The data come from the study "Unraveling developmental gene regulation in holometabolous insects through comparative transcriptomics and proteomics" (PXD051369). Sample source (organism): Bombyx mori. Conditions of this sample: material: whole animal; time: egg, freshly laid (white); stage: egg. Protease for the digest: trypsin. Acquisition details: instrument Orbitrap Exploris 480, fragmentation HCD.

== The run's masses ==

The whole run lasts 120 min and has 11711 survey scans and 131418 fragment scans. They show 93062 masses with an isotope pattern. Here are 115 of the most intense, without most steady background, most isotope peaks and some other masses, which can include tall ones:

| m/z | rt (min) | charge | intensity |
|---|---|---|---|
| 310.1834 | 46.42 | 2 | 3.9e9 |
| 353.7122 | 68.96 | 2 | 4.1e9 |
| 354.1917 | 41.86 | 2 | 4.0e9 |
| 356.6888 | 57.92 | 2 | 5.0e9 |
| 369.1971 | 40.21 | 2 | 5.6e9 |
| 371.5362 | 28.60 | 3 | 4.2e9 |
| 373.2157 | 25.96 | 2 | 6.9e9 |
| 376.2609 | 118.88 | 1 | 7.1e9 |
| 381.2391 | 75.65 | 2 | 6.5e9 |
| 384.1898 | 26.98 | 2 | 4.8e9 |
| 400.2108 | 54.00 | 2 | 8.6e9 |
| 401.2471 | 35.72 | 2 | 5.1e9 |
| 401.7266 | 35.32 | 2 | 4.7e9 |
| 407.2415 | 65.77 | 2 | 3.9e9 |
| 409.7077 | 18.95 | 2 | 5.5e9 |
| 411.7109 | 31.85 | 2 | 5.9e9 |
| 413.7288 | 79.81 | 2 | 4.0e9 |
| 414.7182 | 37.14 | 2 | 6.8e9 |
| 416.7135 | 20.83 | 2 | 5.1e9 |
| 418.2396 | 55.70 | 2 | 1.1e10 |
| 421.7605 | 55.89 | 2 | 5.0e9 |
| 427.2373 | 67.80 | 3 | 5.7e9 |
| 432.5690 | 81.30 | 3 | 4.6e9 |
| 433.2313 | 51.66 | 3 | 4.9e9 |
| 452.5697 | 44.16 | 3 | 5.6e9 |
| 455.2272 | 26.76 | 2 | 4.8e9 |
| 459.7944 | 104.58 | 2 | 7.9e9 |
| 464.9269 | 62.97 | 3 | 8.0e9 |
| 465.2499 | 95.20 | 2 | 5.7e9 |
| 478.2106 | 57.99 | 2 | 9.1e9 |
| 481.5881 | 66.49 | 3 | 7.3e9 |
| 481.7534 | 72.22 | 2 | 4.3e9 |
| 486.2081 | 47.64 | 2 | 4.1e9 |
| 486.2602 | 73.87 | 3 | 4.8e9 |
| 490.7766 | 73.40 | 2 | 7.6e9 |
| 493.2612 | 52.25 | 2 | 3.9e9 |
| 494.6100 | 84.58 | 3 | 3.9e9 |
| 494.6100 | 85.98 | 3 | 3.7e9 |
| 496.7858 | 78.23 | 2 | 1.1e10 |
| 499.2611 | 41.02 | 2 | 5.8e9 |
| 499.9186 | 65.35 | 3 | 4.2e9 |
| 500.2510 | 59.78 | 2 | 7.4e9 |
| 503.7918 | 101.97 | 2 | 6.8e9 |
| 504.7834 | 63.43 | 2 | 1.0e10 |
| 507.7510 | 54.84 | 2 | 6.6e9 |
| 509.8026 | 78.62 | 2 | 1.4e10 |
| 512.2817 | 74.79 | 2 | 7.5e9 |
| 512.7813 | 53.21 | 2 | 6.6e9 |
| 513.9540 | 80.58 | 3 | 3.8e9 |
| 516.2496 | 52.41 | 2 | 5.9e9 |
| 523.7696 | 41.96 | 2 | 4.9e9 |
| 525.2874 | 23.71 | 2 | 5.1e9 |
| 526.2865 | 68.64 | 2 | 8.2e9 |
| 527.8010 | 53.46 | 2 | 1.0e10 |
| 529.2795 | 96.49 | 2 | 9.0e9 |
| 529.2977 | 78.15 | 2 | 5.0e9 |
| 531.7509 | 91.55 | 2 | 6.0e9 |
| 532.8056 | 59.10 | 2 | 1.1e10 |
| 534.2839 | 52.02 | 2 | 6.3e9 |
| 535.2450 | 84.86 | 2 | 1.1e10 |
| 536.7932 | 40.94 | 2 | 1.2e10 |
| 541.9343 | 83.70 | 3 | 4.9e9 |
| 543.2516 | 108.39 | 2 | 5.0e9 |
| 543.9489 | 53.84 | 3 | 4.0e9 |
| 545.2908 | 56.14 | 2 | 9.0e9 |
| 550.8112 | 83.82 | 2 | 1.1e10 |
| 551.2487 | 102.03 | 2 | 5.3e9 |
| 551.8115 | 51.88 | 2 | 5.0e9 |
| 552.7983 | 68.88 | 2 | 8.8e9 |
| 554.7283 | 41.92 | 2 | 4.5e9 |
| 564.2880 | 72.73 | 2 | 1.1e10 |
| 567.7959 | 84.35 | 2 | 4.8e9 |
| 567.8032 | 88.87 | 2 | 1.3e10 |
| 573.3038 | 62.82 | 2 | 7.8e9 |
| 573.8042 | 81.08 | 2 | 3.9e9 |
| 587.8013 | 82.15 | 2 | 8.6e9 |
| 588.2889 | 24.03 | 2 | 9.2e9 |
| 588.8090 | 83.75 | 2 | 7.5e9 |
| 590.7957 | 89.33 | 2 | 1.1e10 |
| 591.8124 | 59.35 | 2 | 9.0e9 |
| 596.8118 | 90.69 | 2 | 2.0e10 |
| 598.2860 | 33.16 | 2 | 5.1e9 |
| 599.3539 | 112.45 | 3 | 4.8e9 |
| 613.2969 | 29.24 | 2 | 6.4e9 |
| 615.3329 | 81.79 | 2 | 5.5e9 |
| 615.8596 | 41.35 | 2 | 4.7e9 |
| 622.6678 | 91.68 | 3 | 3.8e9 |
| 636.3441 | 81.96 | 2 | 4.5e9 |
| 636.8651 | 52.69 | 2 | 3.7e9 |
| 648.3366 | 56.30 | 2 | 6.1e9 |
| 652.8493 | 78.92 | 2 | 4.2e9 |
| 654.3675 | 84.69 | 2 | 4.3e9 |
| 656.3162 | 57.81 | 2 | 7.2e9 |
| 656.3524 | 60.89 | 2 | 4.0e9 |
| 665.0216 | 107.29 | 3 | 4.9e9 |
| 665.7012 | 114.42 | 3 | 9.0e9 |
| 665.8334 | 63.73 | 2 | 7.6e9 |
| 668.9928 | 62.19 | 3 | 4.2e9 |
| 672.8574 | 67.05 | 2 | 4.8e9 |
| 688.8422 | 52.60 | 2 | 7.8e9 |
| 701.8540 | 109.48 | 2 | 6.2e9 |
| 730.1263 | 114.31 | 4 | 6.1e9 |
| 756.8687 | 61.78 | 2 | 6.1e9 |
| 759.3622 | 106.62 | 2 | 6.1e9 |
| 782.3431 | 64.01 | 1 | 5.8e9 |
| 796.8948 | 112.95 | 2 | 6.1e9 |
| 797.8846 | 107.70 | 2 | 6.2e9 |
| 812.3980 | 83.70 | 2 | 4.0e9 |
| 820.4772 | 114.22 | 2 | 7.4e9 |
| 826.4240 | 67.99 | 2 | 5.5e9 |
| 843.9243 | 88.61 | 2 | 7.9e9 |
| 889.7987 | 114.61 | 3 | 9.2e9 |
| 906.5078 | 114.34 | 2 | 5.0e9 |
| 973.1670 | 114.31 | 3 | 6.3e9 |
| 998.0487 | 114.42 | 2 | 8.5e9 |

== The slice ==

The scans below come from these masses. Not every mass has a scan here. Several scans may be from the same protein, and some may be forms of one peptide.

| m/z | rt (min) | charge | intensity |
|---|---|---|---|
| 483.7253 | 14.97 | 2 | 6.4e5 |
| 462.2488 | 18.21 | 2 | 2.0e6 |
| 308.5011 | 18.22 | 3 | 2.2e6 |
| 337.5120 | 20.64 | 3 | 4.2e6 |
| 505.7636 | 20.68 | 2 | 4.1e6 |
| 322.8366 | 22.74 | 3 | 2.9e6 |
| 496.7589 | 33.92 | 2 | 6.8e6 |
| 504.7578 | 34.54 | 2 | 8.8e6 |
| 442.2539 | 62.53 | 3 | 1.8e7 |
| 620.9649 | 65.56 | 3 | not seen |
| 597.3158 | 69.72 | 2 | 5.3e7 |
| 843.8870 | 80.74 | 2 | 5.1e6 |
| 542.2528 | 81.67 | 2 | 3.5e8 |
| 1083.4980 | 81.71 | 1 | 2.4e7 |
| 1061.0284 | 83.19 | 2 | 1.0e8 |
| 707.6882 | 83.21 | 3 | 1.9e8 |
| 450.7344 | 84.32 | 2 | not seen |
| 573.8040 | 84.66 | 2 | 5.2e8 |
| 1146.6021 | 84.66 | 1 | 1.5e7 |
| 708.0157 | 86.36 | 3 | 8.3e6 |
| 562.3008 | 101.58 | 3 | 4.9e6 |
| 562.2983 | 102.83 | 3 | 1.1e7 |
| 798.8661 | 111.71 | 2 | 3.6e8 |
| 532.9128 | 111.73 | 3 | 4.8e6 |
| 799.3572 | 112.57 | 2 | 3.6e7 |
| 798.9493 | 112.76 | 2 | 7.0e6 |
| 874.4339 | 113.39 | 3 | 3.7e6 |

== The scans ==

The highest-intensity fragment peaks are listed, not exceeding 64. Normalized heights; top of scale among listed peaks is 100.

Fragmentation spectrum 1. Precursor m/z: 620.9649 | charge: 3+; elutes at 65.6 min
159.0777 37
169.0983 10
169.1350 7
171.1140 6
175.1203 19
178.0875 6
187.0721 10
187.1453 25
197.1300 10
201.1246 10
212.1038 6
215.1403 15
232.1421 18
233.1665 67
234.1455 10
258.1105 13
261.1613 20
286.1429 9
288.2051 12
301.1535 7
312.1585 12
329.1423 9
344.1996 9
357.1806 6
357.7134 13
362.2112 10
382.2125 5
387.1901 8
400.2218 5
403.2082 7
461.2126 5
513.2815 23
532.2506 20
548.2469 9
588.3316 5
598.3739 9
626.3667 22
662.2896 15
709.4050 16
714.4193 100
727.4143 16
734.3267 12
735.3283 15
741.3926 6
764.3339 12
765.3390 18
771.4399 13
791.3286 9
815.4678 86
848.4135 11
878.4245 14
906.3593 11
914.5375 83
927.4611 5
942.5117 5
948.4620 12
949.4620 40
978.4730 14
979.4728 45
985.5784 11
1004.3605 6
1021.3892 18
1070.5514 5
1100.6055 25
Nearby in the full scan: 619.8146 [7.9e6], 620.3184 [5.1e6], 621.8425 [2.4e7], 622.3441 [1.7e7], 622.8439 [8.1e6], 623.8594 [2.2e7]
Fragment assignments:
- y1 +R, 175.12
- y2 +G, 232.14
- y4 +ND, 461.21
- y5 +S, 548.25
- y6 +N, 662.29
- y7 +E, 791.33
- y8 +D, 906.36
- y9 +D, 1021.39
- b5, 513.28
- b6 +L, 626.37
- b7 +T, 727.41
- b10 +LDD, 1070.55
- y9-NH3, 1004.36
- b7-H2O, 709.41
- a6, 598.37
Possible identities:
* RDGLALTLDDENSNDGR | near certain
From: 30K protein 3 (H9B436)

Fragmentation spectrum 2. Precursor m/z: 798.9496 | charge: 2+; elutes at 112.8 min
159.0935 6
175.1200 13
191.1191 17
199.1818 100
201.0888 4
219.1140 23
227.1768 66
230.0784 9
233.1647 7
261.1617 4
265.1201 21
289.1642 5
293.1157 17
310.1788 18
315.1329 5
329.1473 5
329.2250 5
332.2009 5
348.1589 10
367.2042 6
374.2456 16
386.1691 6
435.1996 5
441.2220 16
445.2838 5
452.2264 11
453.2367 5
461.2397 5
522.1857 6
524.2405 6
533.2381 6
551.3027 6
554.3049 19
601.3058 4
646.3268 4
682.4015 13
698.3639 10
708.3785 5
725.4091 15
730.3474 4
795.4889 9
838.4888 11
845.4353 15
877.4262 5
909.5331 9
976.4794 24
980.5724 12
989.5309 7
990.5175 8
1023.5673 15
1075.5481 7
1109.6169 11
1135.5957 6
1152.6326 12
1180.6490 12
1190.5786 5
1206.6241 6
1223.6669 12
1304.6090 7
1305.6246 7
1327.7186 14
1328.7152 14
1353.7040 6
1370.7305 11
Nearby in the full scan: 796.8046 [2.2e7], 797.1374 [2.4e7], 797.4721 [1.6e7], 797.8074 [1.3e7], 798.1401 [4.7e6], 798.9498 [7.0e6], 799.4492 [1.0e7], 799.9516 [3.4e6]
Fragment assignments:
- y2 +YK, 310.18
- y3 +M, 441.22
- y4 +L, 554.30
- y5 +K, 682.40
- y6 +I, 795.49
- y7 +N, 909.53
- y8 +N, 1023.57
- y9 +E, 1152.63
- y10 +A, 1223.67
- y11 +F, 1370.73
- b2 +LI, 227.18
- b3 +F, 374.25
- b4 +A, 445.28
- y9-NH3, 1135.60
- y10-NH3, 1206.62
- y11-NH3, 1353.70
- a2, 199.18
- int(FA-CO), 191.12
- int(AE), 201.09
- int(FA), 219.11
- int(IF-CO), 233.16
- int(IF), 261.16
- int(AEN), 315.13
- int(IFA), 332.20
- int(FAE), 348.16
- int(IFAE), 461.24
Possible identities:
* LIFAENNIKLMYK | near certain
From: 30K protein 3 (H9B436)

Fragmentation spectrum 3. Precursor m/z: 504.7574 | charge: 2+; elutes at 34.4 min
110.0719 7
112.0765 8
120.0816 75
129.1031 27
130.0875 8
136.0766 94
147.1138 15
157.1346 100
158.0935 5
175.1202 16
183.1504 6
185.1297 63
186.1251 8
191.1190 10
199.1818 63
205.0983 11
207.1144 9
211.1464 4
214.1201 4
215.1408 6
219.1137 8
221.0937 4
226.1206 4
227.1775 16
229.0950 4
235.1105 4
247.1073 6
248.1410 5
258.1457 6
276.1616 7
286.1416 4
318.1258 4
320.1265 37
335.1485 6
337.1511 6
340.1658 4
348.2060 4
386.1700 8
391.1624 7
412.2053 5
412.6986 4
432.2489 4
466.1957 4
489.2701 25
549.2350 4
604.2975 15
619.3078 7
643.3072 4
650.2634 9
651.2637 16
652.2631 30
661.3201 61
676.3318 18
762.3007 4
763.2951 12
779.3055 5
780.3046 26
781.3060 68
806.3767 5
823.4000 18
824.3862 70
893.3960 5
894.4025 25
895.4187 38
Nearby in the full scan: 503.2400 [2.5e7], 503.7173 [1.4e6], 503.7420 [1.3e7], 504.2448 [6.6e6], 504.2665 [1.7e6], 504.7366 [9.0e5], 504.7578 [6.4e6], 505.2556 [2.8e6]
Fragment assignments:
- y1 +K, 147.11
- y3 +K(ac)D, 432.25
- y4 +G, 489.27
- y5 +D, 604.30
- y6 +G, 661.32
- y7 +Y, 824.39
- y7²⁺, 412.70
- y8 +A, 895.42
- b2 +LA, 185.13
- y1-H2O, 129.10
- y1-NH3, 130.09
- y6-H2O, 643.31
- y7-H2O, 806.38
- a2, 157.13
- int(AY-CO), 207.11
- int(YG), 221.09
- int(AY), 235.11
- int(K(ac)D-CO), 258.15
- int(K(ac)D), 286.14
- Imm-Y, 136.08
Possible identities:
* LAYGDGK(ac)DK | very likely
From: 30K protein 3 (H9B436)

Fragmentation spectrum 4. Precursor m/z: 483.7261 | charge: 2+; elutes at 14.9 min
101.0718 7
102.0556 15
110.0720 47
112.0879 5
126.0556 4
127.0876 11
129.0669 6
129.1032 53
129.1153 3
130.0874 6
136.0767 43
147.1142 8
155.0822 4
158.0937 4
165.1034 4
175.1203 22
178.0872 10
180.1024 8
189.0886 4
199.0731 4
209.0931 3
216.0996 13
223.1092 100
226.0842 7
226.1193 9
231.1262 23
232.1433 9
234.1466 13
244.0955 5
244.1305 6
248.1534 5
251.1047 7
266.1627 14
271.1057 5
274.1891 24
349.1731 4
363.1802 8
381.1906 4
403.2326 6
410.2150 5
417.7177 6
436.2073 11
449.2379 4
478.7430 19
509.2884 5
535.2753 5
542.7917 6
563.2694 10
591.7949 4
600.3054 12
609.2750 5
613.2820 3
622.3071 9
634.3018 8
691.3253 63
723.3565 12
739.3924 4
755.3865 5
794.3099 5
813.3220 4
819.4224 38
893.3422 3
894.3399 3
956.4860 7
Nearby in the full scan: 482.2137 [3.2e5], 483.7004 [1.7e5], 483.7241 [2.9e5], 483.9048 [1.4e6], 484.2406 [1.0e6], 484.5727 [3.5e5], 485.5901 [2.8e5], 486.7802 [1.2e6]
Fragment assignments:
- y1 +K, 147.11
- y2 +S, 234.15
- y3 +D, 349.17
- y4 +S, 436.21
- y5 +V, 535.28
- y6 +S, 622.31
- y7 +T, 723.36
- b2 +NE, 244.10
- y1-H2O, 129.10
- y1-NH3, 130.09
- b2-H2O, 226.08
- a2, 216.10
- Imm-E, 102.06
Possible identities:
* NETSVSDSK | very likely
From: 30K protein 3 (H9B436)

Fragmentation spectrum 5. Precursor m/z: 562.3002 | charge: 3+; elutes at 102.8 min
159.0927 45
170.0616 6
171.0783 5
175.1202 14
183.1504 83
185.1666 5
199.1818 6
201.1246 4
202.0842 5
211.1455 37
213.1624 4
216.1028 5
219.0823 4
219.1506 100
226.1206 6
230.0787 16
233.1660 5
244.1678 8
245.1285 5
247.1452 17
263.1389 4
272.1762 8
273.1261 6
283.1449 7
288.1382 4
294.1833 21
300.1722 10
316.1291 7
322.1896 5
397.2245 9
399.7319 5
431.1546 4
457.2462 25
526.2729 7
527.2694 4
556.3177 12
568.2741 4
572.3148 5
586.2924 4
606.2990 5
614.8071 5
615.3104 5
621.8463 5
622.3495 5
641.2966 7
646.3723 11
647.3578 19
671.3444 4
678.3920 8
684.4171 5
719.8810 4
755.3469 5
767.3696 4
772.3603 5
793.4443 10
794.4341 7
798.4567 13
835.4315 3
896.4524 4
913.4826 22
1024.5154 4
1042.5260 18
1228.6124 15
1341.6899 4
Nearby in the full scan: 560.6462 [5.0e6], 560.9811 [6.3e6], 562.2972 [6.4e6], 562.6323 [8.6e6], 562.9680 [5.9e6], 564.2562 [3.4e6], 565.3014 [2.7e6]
Fragment assignments:
- y2 +FK, 294.18
- y3 +Y, 457.25
- y4 +V, 556.32
- y5 +K, 684.42
- y6 +N, 798.46
- y6²⁺, 399.73
- y7 +N(deam), 913.48
- y8 +E, 1042.53
- y9 +W, 1228.61
- y9²⁺, 614.81
- y10 +L, 1341.69
- y10²⁺, 671.34
- y11²⁺ +P, 719.88
- b2 +FV, 247.15
- y7-NH3, 896.45
- y8-H2O, 1024.52
- y9-NH3²⁺, 606.30
- a2, 219.15
- int(PL-CO), 183.15
- int(N(deam)N-CO), 202.08
- int(PL), 211.15
- int(N(deam)N), 230.08
- int(VY), 263.14
- int(LW-CO), 272.18
- int(WE-CO), 288.14
- int(LW), 300.17
- int(WE), 316.13
- int(PLW), 397.22
- int(PLWE), 526.27
- int(PLWEN(deam)), 641.30
- Imm-W, 159.09
- y9²⁺ M+1, 615.31
Possible identities:
* FVPLWEN(deam)NKVYFK | near certain
From: 30K protein 3 (H9B436)

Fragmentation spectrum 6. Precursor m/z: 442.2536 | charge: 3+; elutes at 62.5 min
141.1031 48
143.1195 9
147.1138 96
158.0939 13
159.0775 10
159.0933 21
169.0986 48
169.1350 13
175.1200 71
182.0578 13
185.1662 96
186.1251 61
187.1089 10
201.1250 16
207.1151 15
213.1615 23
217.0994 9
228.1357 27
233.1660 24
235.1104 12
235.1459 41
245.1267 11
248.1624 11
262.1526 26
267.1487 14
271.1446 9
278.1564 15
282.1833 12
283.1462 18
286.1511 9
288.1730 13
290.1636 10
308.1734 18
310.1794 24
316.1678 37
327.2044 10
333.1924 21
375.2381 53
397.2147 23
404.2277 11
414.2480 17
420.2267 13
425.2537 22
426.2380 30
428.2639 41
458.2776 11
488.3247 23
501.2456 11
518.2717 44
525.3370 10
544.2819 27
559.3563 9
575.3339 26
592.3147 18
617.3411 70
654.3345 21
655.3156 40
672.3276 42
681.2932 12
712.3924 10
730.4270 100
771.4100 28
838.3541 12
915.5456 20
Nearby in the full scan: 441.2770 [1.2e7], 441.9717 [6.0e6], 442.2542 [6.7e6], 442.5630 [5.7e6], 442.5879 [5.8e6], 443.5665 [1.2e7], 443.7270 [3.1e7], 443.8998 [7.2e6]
Fragment assignments:
- y1 +R, 175.12
- y3 +TQ, 404.23
- y4 +N, 518.27
- y5 +V, 617.34
- y6 +I, 730.43
- y7 +K(cam), 915.55
- y7²⁺, 458.28
- y1-NH3, 158.09
- y2-NH3, 286.15
- y4-NH3, 501.25
- a2, 235.15
- int(IVN), 327.20
Possible identities:
* VYFK(cam)IVNTQR | very likely
From: 30K protein 3 (H9B436)

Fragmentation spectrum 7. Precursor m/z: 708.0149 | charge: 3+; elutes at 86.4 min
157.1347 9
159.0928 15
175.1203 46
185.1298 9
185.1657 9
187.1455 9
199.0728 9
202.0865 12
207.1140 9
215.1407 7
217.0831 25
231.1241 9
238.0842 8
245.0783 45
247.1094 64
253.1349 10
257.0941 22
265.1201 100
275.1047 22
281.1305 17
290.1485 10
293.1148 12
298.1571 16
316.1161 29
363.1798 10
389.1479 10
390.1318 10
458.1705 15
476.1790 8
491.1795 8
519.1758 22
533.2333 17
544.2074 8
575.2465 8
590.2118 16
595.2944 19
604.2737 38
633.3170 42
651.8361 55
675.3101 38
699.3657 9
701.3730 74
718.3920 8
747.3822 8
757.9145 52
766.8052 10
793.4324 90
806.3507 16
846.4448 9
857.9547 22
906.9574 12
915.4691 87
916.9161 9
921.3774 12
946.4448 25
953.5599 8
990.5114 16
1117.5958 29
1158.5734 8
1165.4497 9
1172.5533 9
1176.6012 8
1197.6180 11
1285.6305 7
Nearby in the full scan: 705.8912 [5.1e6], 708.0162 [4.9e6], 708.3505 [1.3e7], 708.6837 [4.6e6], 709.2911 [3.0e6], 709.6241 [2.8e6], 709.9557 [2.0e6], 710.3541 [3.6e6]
Fragment assignments:
- y1 +R, 175.12
- y5, 633.32
- y8 +PTD, 946.44
- y10²⁺ +SR, 595.29
- y11²⁺ +L, 651.84
- y12²⁺ +V, 701.37
- y13²⁺ +L, 757.91
- y14²⁺ +A, 793.43
- y15²⁺ +E, 857.95
- y16²⁺ +N(deam), 915.47
- b2 +EY, 293.11
- b10, 1176.60
- y10-NH3, 1172.55
- y11-NH3, 1285.63
- y16-NH3²⁺, 906.96
- b2-H2O, 275.10
- b3-H2O, 390.13
- b4-H2O, 519.18
- b5-H2O, 590.21
- a2, 265.12
- int(AL-CO), 157.13
- int(AL), 185.13
- int(TD-H2O), 199.07
- int(TD), 217.08
- int(N(deam)E), 245.08
- int(N(deam)EA), 316.12
- Imm-W, 159.09
Possible identities:
* EYN(deam)EALVLSRPTDTWGNR | near certain
From: 30K protein 3 (H9B436)

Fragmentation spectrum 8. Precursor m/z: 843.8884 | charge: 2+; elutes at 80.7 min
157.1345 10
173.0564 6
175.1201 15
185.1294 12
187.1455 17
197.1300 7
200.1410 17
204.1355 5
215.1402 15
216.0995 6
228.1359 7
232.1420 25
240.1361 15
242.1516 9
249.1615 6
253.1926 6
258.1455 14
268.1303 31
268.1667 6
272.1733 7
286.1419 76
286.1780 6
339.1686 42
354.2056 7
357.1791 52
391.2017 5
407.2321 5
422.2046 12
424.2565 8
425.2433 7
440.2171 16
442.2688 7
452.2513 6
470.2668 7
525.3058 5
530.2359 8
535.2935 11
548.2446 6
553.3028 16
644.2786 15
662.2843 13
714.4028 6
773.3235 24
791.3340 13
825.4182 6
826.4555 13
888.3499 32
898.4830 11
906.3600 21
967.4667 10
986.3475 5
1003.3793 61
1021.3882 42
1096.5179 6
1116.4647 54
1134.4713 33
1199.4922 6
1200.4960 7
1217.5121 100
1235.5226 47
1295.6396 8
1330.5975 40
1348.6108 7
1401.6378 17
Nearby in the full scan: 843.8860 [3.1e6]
Fragment assignments: no assignments
Possible identities: no confident match

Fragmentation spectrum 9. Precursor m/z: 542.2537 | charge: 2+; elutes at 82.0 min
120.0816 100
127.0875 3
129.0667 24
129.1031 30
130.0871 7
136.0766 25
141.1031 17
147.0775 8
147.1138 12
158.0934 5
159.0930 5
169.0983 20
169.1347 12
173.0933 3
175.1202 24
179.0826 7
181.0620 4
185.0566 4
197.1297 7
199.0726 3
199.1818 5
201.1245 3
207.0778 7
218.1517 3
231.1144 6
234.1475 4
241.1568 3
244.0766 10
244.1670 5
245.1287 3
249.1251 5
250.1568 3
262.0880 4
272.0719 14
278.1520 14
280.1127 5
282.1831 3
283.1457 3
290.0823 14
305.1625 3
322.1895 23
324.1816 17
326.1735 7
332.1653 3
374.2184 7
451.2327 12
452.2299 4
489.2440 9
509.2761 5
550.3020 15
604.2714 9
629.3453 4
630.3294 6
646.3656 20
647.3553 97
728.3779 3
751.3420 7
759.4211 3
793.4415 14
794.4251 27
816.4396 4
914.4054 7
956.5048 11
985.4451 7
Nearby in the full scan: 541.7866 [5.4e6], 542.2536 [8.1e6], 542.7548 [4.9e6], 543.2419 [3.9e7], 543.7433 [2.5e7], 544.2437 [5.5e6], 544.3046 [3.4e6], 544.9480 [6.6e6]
Fragment assignments:
- y1 +R, 175.12
- y2 +F, 322.19
- y3 +E, 451.23
- y4 +V, 550.30
- y5 +P, 647.36
- y5²⁺, 324.18
- y6 +F, 794.43
- b2 +EC(cam), 290.08
- y1-NH3, 158.09
- y2-NH3, 305.16
- y5-H2O, 629.35
- y5-NH3, 630.33
- b2-H2O, 272.07
- a2, 262.09
- int(PV-CO), 169.13
- int(PV), 197.13
- int(FP), 245.13
- int(PVE), 326.17
- Imm-F, 120.08
Possible identities:
* EC(cam)FPVEFR | near certain
From: 30K protein 3 (H9B436)

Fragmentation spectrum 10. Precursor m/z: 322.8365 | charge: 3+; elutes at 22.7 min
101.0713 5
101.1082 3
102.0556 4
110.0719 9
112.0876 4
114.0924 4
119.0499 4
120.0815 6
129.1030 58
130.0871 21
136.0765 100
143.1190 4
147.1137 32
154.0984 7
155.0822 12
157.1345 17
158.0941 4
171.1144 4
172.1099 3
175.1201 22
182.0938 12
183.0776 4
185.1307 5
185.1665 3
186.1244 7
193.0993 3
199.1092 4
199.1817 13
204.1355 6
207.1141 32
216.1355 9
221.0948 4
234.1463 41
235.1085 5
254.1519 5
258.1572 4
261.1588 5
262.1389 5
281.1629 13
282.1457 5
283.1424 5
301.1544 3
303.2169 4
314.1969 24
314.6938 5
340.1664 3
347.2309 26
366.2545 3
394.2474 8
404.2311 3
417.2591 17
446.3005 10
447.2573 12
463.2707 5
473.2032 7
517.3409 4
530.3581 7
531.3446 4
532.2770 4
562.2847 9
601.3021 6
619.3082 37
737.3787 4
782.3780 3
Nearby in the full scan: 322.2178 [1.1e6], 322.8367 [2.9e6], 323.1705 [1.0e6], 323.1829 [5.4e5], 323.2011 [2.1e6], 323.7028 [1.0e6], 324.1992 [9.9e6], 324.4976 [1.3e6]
Relative to scan 3, the neutral mass is about 42.01 Da lighter. Shared peaks include scan 3's b2 and y1. Moved by the same mass: that scan's y4 to 447.26, y5 to 562.28, y6 to 619.31, y7 to 782.38.
Fragment assignments:
- y1 +K, 147.11
- y2 +D, 262.14
- y4 +GK, 447.26
- y5 +D, 562.28
- y6 +G, 619.31
- y7 +Y, 782.38
- b2 +LA, 185.13
- y1-H2O, 129.10
- y1-NH3, 130.09
- y6-H2O, 601.30
- y6-H2O²⁺, 301.15
- a2, 157.13
- Imm-K, 101.11
- Imm-Y, 136.08
Possible identities:
* LAYGDGKDK | near certain
From: 30K protein 3 (H9B436)

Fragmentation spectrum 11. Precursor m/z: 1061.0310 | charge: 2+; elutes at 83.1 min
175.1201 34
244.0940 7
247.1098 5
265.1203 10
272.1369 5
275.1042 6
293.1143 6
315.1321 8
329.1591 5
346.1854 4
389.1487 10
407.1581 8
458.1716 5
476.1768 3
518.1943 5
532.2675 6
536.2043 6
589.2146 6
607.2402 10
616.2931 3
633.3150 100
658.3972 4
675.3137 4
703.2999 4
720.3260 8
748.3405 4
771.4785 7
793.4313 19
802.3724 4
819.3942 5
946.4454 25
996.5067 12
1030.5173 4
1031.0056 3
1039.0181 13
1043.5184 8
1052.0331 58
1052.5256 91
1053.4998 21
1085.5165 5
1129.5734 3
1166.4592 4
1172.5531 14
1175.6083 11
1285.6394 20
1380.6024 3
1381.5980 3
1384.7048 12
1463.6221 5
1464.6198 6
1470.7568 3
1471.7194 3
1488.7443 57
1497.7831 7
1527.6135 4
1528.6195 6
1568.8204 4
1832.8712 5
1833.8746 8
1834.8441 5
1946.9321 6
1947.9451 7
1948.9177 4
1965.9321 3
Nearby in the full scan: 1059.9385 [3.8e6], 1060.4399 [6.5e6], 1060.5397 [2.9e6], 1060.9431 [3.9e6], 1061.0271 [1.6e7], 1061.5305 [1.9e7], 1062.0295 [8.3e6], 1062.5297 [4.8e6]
Relative to scan 7, this peptide measures about 0.98 Da lighter. The peaks in common include that scan's b2, y1, y5, y8 and y14²⁺. Moved by the same mass: that scan's b10 to 1175.61.
Fragment assignments:
- y1 +R, 175.12
- y3 +GN, 346.19
- y4 +W, 532.27
- y5 +T, 633.32
- y6 +D, 748.34
- y8 +PT, 946.45
- y14²⁺, 793.43
- y17²⁺ +YNE, 996.51
- b2 +EY, 293.11
- b3 +N, 407.16
- b4 +E, 536.20
- b5 +A, 607.24
- b6 +L, 720.33
- b7 +V, 819.39
- b10 +LSR, 1175.61
- b13 +PTD, 1488.74
- b17, 1946.93
- y2-NH3, 272.14
- y3-NH3, 329.16
- y5-NH3, 616.29
- y9-NH3, 1085.52
- y10-NH3, 1172.55
- y11-NH3, 1285.64
- y12-NH3, 1384.70
- y13-NH3, 1497.78
- y14-NH3, 1568.82
- b2-H2O, 275.10
- b3-H2O, 389.15
- b4-H2O, 518.19
- b6-NH3, 703.30
- b7-NH3, 802.37
- b13-NH3, 1471.72
- a2, 265.12
- precursor-H2O²⁺, 1052.03
- precursor-NH3²⁺, 1052.53
- int(NE), 244.09
- int(NEA), 315.13
- b17 M+1, 1947.95
Possible identities:
* EYNEALVLSRPTDTWGNR | near certain
From: 30K protein 3 (H9B436)

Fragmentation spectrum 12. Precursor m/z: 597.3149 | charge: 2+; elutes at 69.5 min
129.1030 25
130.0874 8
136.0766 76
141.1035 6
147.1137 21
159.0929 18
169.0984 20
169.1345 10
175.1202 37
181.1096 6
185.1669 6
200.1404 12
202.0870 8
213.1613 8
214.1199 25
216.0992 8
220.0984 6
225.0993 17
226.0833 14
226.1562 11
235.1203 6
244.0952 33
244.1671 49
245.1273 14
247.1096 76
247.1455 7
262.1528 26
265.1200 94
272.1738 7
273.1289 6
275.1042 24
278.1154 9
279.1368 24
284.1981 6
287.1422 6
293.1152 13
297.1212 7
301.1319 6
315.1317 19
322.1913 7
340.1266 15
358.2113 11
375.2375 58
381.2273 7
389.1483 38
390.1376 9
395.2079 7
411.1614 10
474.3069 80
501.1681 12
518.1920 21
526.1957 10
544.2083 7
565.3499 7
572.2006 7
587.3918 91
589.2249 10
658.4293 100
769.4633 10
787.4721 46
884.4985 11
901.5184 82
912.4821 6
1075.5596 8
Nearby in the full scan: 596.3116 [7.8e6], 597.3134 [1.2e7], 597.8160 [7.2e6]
Fragment assignments:
- y1 +R, 175.12
- y2 +S, 262.15
- y3 +L, 375.24
- y4 +V, 474.31
- y5 +L, 587.39
- y6 +A, 658.43
- y7 +E, 787.47
- y8 +N, 901.52
- b2 +EY, 293.12
- y2-NH3, 245.13
- y3-NH3, 358.21
- y7-H2O, 769.46
- b2-H2O, 275.10
- b3-H2O, 389.15
- b4-H2O, 518.19
- b5-H2O, 589.22
- a2, 265.12
- int(LV-CO), 185.17
- int(LV), 213.16
- int(NE-CO), 216.10
- int(NE-H2O), 226.08
- int(NE), 244.10
- int(YN), 278.12
- int(ALV), 284.20
- int(NEA-H2O), 297.12
- int(NEA), 315.13
- Imm-Y, 136.08
Possible identities:
* EYNEALVLSR | near certain
From: 30K protein 3 (H9B436)

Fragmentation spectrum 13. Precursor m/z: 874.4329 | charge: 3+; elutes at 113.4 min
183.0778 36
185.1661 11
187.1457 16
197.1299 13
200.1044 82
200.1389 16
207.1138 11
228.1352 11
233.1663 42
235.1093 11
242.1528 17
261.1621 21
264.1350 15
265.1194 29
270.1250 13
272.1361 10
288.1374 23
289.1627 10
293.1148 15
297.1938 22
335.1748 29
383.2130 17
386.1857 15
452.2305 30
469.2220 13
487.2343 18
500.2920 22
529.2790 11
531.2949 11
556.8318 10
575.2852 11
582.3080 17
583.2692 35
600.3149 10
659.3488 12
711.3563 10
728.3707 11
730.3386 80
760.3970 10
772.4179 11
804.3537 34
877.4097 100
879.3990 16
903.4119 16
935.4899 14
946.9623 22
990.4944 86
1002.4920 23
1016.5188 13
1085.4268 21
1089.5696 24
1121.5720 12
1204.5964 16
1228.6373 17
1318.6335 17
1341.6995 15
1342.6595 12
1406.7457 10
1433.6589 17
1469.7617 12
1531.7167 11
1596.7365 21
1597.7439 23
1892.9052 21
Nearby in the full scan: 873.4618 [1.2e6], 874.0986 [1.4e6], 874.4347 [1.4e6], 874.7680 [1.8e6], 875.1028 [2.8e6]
Fragment assignments:
- y2 +NR, 289.16
- y3 +Y, 452.23
- y4 +M, 583.27
- y5 +F, 730.34
- y6 +F, 877.41
- y7 +L, 990.49
- y8 +V, 1089.57
- y9 +D, 1204.60
- y10 +N, 1318.63
- y11 +D, 1433.66
- y12 +Y, 1596.74
- y15 +PAK, 1892.91
- y15²⁺, 946.96
- b2 +AQ, 200.10
- b3 +W, 386.19
- b4 +T, 487.23
- b5 +L, 600.31
- b6 +Q, 728.37
- b13, 1531.72
- y2-NH3, 272.14
- b2-NH3, 183.08
- b4-H2O, 469.22
- b5-H2O, 582.31
- b6-NH3, 711.36
- int(AK), 200.14
- int(LF-CO), 233.17
- int(LQ), 242.15
- int(LF), 261.16
- int(WT-H2O), 270.13
- int(WT), 288.14
- int(PAK), 297.19
- int(QWTL), 529.28
- int(PAKYD), 575.29
- y12 M+1, 1597.74
Possible identities:
* AQWTLQPAKYDNDVLFFMYNR selected as M+1 | near certain
From: 30K protein 3 (H9B436)

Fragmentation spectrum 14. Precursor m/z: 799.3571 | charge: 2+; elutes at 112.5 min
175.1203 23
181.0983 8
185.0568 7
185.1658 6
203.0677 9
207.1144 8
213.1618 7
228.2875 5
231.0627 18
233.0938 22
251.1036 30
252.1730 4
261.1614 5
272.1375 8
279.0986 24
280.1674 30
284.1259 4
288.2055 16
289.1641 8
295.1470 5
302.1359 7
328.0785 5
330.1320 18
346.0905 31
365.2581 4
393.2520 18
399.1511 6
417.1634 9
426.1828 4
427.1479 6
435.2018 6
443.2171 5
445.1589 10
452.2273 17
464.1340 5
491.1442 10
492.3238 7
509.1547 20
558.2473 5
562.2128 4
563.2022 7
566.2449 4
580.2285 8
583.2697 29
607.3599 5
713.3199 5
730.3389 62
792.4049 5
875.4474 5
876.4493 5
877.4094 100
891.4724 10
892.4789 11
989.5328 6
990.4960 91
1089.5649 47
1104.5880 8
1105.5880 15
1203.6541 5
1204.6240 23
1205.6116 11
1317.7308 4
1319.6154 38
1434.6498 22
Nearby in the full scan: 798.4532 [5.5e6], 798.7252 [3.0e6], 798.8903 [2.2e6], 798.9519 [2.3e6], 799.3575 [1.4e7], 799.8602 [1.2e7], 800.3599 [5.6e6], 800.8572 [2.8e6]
Fragment assignments:
- y1 +R, 175.12
- y2 +N, 289.16
- y3 +Y, 452.23
- y4 +M, 583.27
- y5 +F, 730.34
- y6 +F, 877.41
- y7 +L, 990.50
- y8 +V, 1089.56
- y10 +N(deam)D, 1319.62
- y11 +D, 1434.65
- b2 +YD, 279.10
- b4 +N(deam)D, 509.15
- y2-NH3, 272.14
- y3-NH3, 435.20
- y4-NH3, 566.24
- y5-NH3, 713.32
- b4-H2O, 491.14
- a2, 251.10
- int(VL-CO), 185.17
- int(DN(deam)-CO), 203.07
- int(VL), 213.16
- int(DN(deam)), 231.06
- int(LF), 261.16
- int(FF), 295.15
- int(N(deam)DV), 330.13
- int(DN(deam)D), 346.09
- int(N(deam)DVL), 443.22
- int(DN(deam)DV), 445.16
Possible identities:
* YDN(deam)DVLFFMYNR | near certain
From: 30K protein 3 (H9B436)

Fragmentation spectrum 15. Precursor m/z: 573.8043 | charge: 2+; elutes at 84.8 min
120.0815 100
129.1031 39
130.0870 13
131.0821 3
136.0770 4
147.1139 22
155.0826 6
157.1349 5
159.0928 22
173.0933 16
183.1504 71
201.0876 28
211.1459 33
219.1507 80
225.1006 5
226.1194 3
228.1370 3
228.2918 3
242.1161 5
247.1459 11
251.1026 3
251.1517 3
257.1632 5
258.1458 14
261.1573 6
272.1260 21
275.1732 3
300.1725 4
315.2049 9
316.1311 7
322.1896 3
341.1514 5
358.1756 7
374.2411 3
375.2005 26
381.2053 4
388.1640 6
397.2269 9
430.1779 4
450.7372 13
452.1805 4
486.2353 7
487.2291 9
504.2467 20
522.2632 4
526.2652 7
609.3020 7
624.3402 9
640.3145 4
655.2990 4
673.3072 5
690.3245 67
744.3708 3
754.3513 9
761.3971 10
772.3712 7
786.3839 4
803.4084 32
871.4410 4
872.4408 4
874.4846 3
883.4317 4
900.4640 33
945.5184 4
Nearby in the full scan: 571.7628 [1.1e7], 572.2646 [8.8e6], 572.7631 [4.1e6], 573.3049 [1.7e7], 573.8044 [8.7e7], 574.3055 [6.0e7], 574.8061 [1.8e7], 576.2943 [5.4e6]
Relative to scan 5, the neutral mass is about 538.28 Da lighter. The peaks in common include that scan's b2. Shifted by that mass, divided by the ion's charge: scan 5's y7 to 375.20 (y3 here), y8 to 504.25 (y4 here), y9 to 690.32 (y5 here), y10 to 803.41 (y6 here), y11²⁺ to 450.74 (y7²⁺ here).
Fragment assignments:
- y1 +K, 147.11
- y2 +N, 261.16
- y3 +N, 375.20
- y4 +E, 504.25
- y5 +W, 690.32
- y6 +L, 803.41
- y7 +P, 900.46
- y7²⁺, 450.74
- b2 +FV, 247.15
- y1-H2O, 129.10
- y1-NH3, 130.09
- y3-NH3, 358.18
- y4-H2O, 486.24
- y6-NH3, 786.38
- y7-NH3, 883.43
- a2, 219.15
- int(PL-CO), 183.15
- int(PL), 211.15
- int(LW), 300.17
- int(WE), 316.13
- int(PLW), 397.23
- int(WEN), 430.18
- int(PLWEN), 640.31
- Imm-F, 120.08
- Imm-W, 159.09
Possible identities:
* FVPLWENNK | near certain
From: 30K protein 3 (H9B436)

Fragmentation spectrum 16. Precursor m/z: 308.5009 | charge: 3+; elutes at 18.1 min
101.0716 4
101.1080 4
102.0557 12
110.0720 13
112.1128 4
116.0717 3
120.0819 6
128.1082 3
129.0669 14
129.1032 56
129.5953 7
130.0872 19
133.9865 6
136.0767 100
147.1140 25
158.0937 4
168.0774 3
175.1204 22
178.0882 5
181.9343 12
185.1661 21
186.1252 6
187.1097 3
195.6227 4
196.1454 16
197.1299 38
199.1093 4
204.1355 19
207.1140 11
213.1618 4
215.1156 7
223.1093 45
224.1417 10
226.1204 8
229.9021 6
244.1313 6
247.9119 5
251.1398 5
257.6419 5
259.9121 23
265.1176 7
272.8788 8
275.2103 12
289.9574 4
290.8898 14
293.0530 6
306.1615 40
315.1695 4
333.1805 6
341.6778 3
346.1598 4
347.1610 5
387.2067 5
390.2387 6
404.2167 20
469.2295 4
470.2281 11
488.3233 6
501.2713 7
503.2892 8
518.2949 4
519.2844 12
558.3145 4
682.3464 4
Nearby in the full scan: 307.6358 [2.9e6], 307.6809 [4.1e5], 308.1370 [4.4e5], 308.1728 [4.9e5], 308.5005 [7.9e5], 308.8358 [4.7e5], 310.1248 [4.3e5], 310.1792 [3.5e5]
Fragment assignments:
- y1 +K, 147.11
- y2 +K, 275.21
- y3 +D, 390.24
- y3²⁺, 195.62
- y4 +E, 519.28
- y5 +Y, 682.35
- y5²⁺, 341.68
- y1-H2O, 129.10
- y1-NH3, 130.09
- y2-NH3²⁺, 129.60
- y3-NH3²⁺, 187.11
- y4-H2O, 501.27
- y4-H2O²⁺, 251.14
- b2-H2O, 224.14
- b3-H2O, 387.21
- a1, 101.07
- Imm-K, 101.11
- Imm-E, 102.06
- Imm-Y, 136.08
Possible identities:
* QIYEDKK | near certain
From: 30K protein 3 (H9B436)

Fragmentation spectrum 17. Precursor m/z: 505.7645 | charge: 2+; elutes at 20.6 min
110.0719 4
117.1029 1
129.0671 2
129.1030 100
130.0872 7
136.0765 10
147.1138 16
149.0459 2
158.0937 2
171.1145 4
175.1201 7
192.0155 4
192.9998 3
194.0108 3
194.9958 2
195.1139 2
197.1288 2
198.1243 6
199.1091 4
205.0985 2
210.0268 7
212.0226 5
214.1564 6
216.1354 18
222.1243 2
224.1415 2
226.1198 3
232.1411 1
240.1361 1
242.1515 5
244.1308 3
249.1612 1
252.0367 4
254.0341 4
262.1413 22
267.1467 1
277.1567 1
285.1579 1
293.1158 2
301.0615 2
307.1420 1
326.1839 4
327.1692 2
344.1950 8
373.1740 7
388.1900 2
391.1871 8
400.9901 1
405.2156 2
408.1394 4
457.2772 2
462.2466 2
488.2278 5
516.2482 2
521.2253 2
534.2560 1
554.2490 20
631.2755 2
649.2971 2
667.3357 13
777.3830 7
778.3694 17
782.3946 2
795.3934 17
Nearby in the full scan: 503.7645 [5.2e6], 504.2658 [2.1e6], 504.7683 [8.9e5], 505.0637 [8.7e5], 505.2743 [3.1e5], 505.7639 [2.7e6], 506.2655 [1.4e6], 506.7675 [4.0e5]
Fragment assignments:
- y1 +K, 147.11
- y2 +D, 262.14
- y3 +E, 391.19
- y4 +Y, 554.25
- y5 +I, 667.34
- y6 +Q, 795.39
- y7²⁺ +K, 462.25
- b2 +SK, 216.14
- b3 +Q, 344.20
- b4 +I, 457.28
- y1-H2O, 129.10
- y1-NH3, 130.09
- y2-H2O, 244.13
- y3-H2O, 373.17
- y6-H2O, 777.38
- y6-NH3, 778.37
- b2-H2O, 198.12
- b2-NH3, 199.11
- b3-H2O, 326.18
- b3-NH3, 327.17
- int(QI-CO), 214.16
- int(QI), 242.15
- int(IY-CO), 249.16
- int(IY), 277.16
- int(YE), 293.12
- int(QIY), 405.22
- int(YED), 408.14
- int(IYED), 521.23
- int(QIYE), 534.26
- Imm-Y, 136.08
Possible identities:
* SKQIYEDK | near certain
From: 30K protein 3 (H9B436)

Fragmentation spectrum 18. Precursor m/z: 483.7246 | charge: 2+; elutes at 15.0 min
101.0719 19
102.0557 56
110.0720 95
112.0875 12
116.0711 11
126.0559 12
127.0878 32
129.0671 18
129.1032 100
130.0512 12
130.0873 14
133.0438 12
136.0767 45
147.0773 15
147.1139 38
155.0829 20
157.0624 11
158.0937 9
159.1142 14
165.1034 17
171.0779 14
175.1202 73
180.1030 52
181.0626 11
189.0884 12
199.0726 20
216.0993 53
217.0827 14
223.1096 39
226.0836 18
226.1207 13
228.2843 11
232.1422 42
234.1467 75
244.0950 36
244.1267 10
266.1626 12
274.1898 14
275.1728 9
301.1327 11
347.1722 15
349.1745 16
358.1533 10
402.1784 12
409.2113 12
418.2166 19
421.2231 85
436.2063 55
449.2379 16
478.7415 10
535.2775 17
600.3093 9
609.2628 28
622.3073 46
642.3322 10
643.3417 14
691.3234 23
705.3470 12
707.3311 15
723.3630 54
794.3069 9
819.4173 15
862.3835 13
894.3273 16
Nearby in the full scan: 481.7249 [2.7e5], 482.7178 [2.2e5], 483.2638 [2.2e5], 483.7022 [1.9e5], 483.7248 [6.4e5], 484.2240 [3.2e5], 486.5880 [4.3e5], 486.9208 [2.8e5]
Same precursor as scan 4 and at about the same time. Shared peaks include that scan's b2, y1, y2, y3, y4, y5, y6 and y7.
Fragment assignments:
- y1 +K, 147.11
- y2 +S, 234.15
- y3 +D, 349.17
- y4 +S, 436.21
- y5 +V, 535.28
- y6 +S, 622.31
- y7 +T, 723.36
- b2 +NE, 244.10
- y1-H2O, 129.10
- y1-NH3, 130.09
- y7-H2O, 705.35
- b2-H2O, 226.08
- a2, 216.10
- Imm-E, 102.06
Possible identities:
* NETSVSDSK | near certain
From: 30K protein 3 (H9B436)

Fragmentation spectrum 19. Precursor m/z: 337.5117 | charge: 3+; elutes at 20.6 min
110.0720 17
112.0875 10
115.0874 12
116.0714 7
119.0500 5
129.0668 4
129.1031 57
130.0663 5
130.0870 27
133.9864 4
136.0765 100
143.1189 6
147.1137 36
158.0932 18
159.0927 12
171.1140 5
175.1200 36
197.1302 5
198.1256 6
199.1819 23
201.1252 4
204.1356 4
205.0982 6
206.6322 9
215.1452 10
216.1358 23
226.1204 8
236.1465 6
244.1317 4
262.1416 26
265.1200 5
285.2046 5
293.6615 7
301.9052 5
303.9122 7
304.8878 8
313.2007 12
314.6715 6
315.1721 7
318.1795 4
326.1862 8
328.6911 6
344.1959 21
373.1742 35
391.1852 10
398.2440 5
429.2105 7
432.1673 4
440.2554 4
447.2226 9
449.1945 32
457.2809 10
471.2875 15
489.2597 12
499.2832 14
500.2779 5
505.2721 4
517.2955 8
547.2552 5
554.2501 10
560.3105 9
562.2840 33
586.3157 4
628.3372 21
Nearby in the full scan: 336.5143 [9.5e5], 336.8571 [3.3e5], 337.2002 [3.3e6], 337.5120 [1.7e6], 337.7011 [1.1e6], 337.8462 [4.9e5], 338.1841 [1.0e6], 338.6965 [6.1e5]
Same neutral mass as scan 17, in a different charge state and at about the same time. Shared peaks include that scan's b2, b3, b4, y1, y2, y3 and y4.
Fragment assignments:
- y1 +K, 147.11
- y2 +D, 262.14
- y3 +E, 391.19
- y4 +Y, 554.25
- b2 +SK, 216.14
- b3 +Q, 344.20
- b4 +I, 457.28
- y1-H2O, 129.10
- y1-NH3, 130.09
- y2-H2O, 244.13
- y3-H2O, 373.17
- b2-H2O, 198.13
- b3-H2O, 326.19
- b4-NH3, 440.26
- Imm-Y, 136.08
Possible identities:
* SKQIYEDK | near certain
From: 30K protein 3 (H9B436)

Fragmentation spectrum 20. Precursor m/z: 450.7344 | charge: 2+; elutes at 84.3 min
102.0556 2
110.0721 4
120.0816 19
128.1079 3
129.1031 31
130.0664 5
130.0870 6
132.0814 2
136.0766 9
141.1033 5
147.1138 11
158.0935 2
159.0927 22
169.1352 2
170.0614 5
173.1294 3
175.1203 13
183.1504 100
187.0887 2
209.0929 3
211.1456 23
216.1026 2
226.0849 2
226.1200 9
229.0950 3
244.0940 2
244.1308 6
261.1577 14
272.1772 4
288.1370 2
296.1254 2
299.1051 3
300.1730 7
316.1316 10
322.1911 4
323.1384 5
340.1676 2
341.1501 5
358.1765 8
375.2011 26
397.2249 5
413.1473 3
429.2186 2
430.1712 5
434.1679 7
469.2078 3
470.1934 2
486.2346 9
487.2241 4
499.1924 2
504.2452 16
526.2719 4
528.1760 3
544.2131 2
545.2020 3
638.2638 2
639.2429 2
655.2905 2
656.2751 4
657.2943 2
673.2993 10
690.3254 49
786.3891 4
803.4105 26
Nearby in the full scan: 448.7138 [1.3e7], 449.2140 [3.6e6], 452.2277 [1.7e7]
Against scan 15, this peptide measures about 246.14 Da lighter. Shared peaks include scan 15's y1, y2, y3, y4, y5 and y6.
Fragment assignments:
- y1 +K, 147.11
- y2 +N, 261.16
- y3 +N, 375.20
- y4 +E, 504.25
- y5 +W, 690.33
- y6 +L, 803.41
- b2 +PL, 211.15
- b3 +W, 397.22
- b4 +E, 526.27
- y1-H2O, 129.10
- y1-NH3, 130.09
- y2-NH3, 244.13
- y3-NH3, 358.18
- y4-H2O, 486.23
- y5-NH3, 673.30
- y6-NH3, 786.39
- a2, 183.15
- int(EN-H2O), 226.08
- int(NN), 229.10
- int(EN), 244.09
- int(LW-CO), 272.18
- int(WE-CO), 288.14
- int(LW), 300.17
- int(WE), 316.13
- int(LWE), 429.22
- Imm-E, 102.06
- Imm-W, 159.09
Possible identities:
* PLWENNK | near certain
From: 30K protein 3 (H9B436)

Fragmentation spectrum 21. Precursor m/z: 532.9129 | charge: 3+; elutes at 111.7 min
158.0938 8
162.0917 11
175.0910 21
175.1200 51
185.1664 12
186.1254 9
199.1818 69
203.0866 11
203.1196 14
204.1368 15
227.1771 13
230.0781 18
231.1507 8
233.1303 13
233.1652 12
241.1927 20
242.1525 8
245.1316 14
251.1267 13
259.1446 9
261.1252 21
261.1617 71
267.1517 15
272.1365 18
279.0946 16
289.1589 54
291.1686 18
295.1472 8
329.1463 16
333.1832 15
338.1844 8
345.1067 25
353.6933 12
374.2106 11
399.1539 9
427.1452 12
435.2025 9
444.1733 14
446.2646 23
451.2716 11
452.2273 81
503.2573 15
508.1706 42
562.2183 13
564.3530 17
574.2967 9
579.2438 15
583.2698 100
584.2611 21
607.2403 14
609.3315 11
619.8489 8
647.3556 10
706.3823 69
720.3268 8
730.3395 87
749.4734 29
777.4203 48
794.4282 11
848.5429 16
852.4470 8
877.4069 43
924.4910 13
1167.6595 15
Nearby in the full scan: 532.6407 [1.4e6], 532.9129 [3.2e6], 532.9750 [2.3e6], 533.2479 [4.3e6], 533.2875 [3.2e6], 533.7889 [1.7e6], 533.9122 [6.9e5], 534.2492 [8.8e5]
Compared with scan 14, the neutral mass is about 0.98 Da lighter. Shared peaks include scan 14's y1, y3, y4, y5 and y6. Moved by the same mass: scan 14's b4 to 508.17.
Fragment assignments:
- y1 +R, 175.12
- y3 +YN, 452.23
- y4 +M, 583.27
- y5 +F, 730.34
- y6 +F, 877.41
- b4, 508.17
- b5 +V, 607.24
- b6 +L, 720.33
- y1-NH3, 158.09
- y2-NH3, 272.14
- y3-NH3, 435.20
- a5, 579.24
- int(NDV), 329.15
- int(DND), 345.11
- int(DNDV), 444.17
Possible identities:
* YDNDVLFFMYNR | near certain
From: 30K protein 3 (H9B436)

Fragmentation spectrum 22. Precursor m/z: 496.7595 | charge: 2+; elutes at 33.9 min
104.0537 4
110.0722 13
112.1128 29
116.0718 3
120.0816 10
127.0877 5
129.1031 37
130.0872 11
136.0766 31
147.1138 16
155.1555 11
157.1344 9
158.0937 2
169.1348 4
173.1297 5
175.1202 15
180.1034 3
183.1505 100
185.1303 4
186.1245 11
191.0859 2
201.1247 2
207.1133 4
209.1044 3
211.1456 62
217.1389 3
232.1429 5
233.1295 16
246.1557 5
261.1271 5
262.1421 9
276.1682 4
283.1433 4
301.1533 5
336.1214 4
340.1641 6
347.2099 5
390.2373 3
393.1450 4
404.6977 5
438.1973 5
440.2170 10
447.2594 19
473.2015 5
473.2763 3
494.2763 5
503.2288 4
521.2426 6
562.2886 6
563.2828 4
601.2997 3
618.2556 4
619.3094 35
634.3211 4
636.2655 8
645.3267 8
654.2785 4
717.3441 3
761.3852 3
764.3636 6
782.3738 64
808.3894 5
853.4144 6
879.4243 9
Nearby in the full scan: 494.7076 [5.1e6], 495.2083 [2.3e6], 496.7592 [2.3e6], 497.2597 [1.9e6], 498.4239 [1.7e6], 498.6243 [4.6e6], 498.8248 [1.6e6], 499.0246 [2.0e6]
Fragment assignments: no assignments
Possible identities: unidentified

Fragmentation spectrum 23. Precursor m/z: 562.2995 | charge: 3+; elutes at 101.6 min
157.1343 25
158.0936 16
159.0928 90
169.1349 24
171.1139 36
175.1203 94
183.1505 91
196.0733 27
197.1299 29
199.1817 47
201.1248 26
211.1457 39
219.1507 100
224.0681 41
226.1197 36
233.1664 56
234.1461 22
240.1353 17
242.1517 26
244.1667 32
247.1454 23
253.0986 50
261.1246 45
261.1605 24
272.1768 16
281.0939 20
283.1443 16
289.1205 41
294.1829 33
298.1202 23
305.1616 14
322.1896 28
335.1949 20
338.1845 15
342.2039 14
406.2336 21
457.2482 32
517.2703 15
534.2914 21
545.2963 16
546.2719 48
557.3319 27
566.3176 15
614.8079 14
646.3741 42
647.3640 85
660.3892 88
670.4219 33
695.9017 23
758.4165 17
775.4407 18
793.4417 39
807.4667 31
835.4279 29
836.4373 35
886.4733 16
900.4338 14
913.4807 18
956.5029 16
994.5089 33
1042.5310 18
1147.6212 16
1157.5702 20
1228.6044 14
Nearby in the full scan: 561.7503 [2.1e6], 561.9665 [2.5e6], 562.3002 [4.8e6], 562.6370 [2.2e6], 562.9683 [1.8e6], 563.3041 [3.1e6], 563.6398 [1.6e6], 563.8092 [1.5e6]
Fragment assignments:
- y2 +FK, 294.18
- y3 +Y, 457.25
- y7, 913.48
- y8 +E, 1042.53
- y9 +W, 1228.60
- y9²⁺, 614.81
- b2 +FV, 247.15
- a2, 219.15
- Imm-W, 159.09
Possible identities:
* FVPLWENN(deam)KVYFK | toss-up
* FVPLWEN(deam)NKVYFK | toss-up
From: 30K protein 3 (H9B436), if the peptide is right

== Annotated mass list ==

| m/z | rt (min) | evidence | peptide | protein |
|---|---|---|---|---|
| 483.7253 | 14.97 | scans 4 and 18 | NETSVSDSK | 30K protein 3 (H9B436) |
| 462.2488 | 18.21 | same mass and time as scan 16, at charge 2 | QIYEDKK | 30K protein 3 (H9B436) |
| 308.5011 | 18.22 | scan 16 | QIYEDKK | 30K protein 3 (H9B436) |
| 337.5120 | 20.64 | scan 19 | SKQIYEDK | 30K protein 3 (H9B436) |
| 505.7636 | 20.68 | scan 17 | SKQIYEDK | 30K protein 3 (H9B436) |
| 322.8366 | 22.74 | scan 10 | LAYGDGKDK | 30K protein 3 (H9B436) |
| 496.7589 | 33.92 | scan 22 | unknown | - |
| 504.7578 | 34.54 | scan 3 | LAYGDGK(ac)DK | 30K protein 3 (H9B436) |
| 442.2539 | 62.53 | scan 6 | VYFK(cam)IVNTQR | 30K protein 3 (H9B436) |
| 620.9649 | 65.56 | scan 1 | RDGLALTLDDENSNDGR | 30K protein 3 (H9B436) |
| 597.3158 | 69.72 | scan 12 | EYNEALVLSR | 30K protein 3 (H9B436) |
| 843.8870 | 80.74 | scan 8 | unknown | - |
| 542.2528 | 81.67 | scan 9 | EC(cam)FPVEFR | 30K protein 3 (H9B436) |
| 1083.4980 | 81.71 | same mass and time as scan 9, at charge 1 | EC(cam)FPVEFR | 30K protein 3 (H9B436) |
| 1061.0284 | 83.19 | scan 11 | EYNEALVLSRPTDTWGNR | 30K protein 3 (H9B436) |
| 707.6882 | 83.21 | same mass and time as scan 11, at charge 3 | EYNEALVLSRPTDTWGNR | 30K protein 3 (H9B436) |
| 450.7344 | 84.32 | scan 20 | PLWENNK | 30K protein 3 (H9B436) |
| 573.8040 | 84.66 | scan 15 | FVPLWENNK | 30K protein 3 (H9B436) |
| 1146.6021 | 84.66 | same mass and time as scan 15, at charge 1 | FVPLWENNK | 30K protein 3 (H9B436) |
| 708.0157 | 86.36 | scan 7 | EYN(deam)EALVLSRPTDTWGNR | 30K protein 3 (H9B436) |
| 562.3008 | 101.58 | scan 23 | FVPLWENN(deam)KVYFK (only a guess) | 30K protein 3 (H9B436), if the peptide is right |
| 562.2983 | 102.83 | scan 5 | FVPLWEN(deam)NKVYFK | 30K protein 3 (H9B436) |
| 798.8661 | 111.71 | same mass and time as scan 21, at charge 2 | YDNDVLFFMYNR | 30K protein 3 (H9B436) |
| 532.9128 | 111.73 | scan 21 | YDNDVLFFMYNR | 30K protein 3 (H9B436) |
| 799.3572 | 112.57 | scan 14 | YDN(deam)DVLFFMYNR | 30K protein 3 (H9B436) |
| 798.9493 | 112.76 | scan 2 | LIFAENNIKLMYK | 30K protein 3 (H9B436) |
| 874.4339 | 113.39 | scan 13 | AQWTLQPAKYDNDVLFFMYNR selected as M+1 | 30K protein 3 (H9B436) |

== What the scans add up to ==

- Scans 1, 2, 3, 4, 5, 6, 7, 9, 10, 11, 12, 13, 14, 15, 16, 17, 18, 19, 20 and 21: 15 peptides of 30K protein 3 (H9B436). These scans cover residues 18-26, 47-55, 92-138, 147-165 and 194-232 of its 255 residues. Scan 23 may belong here too.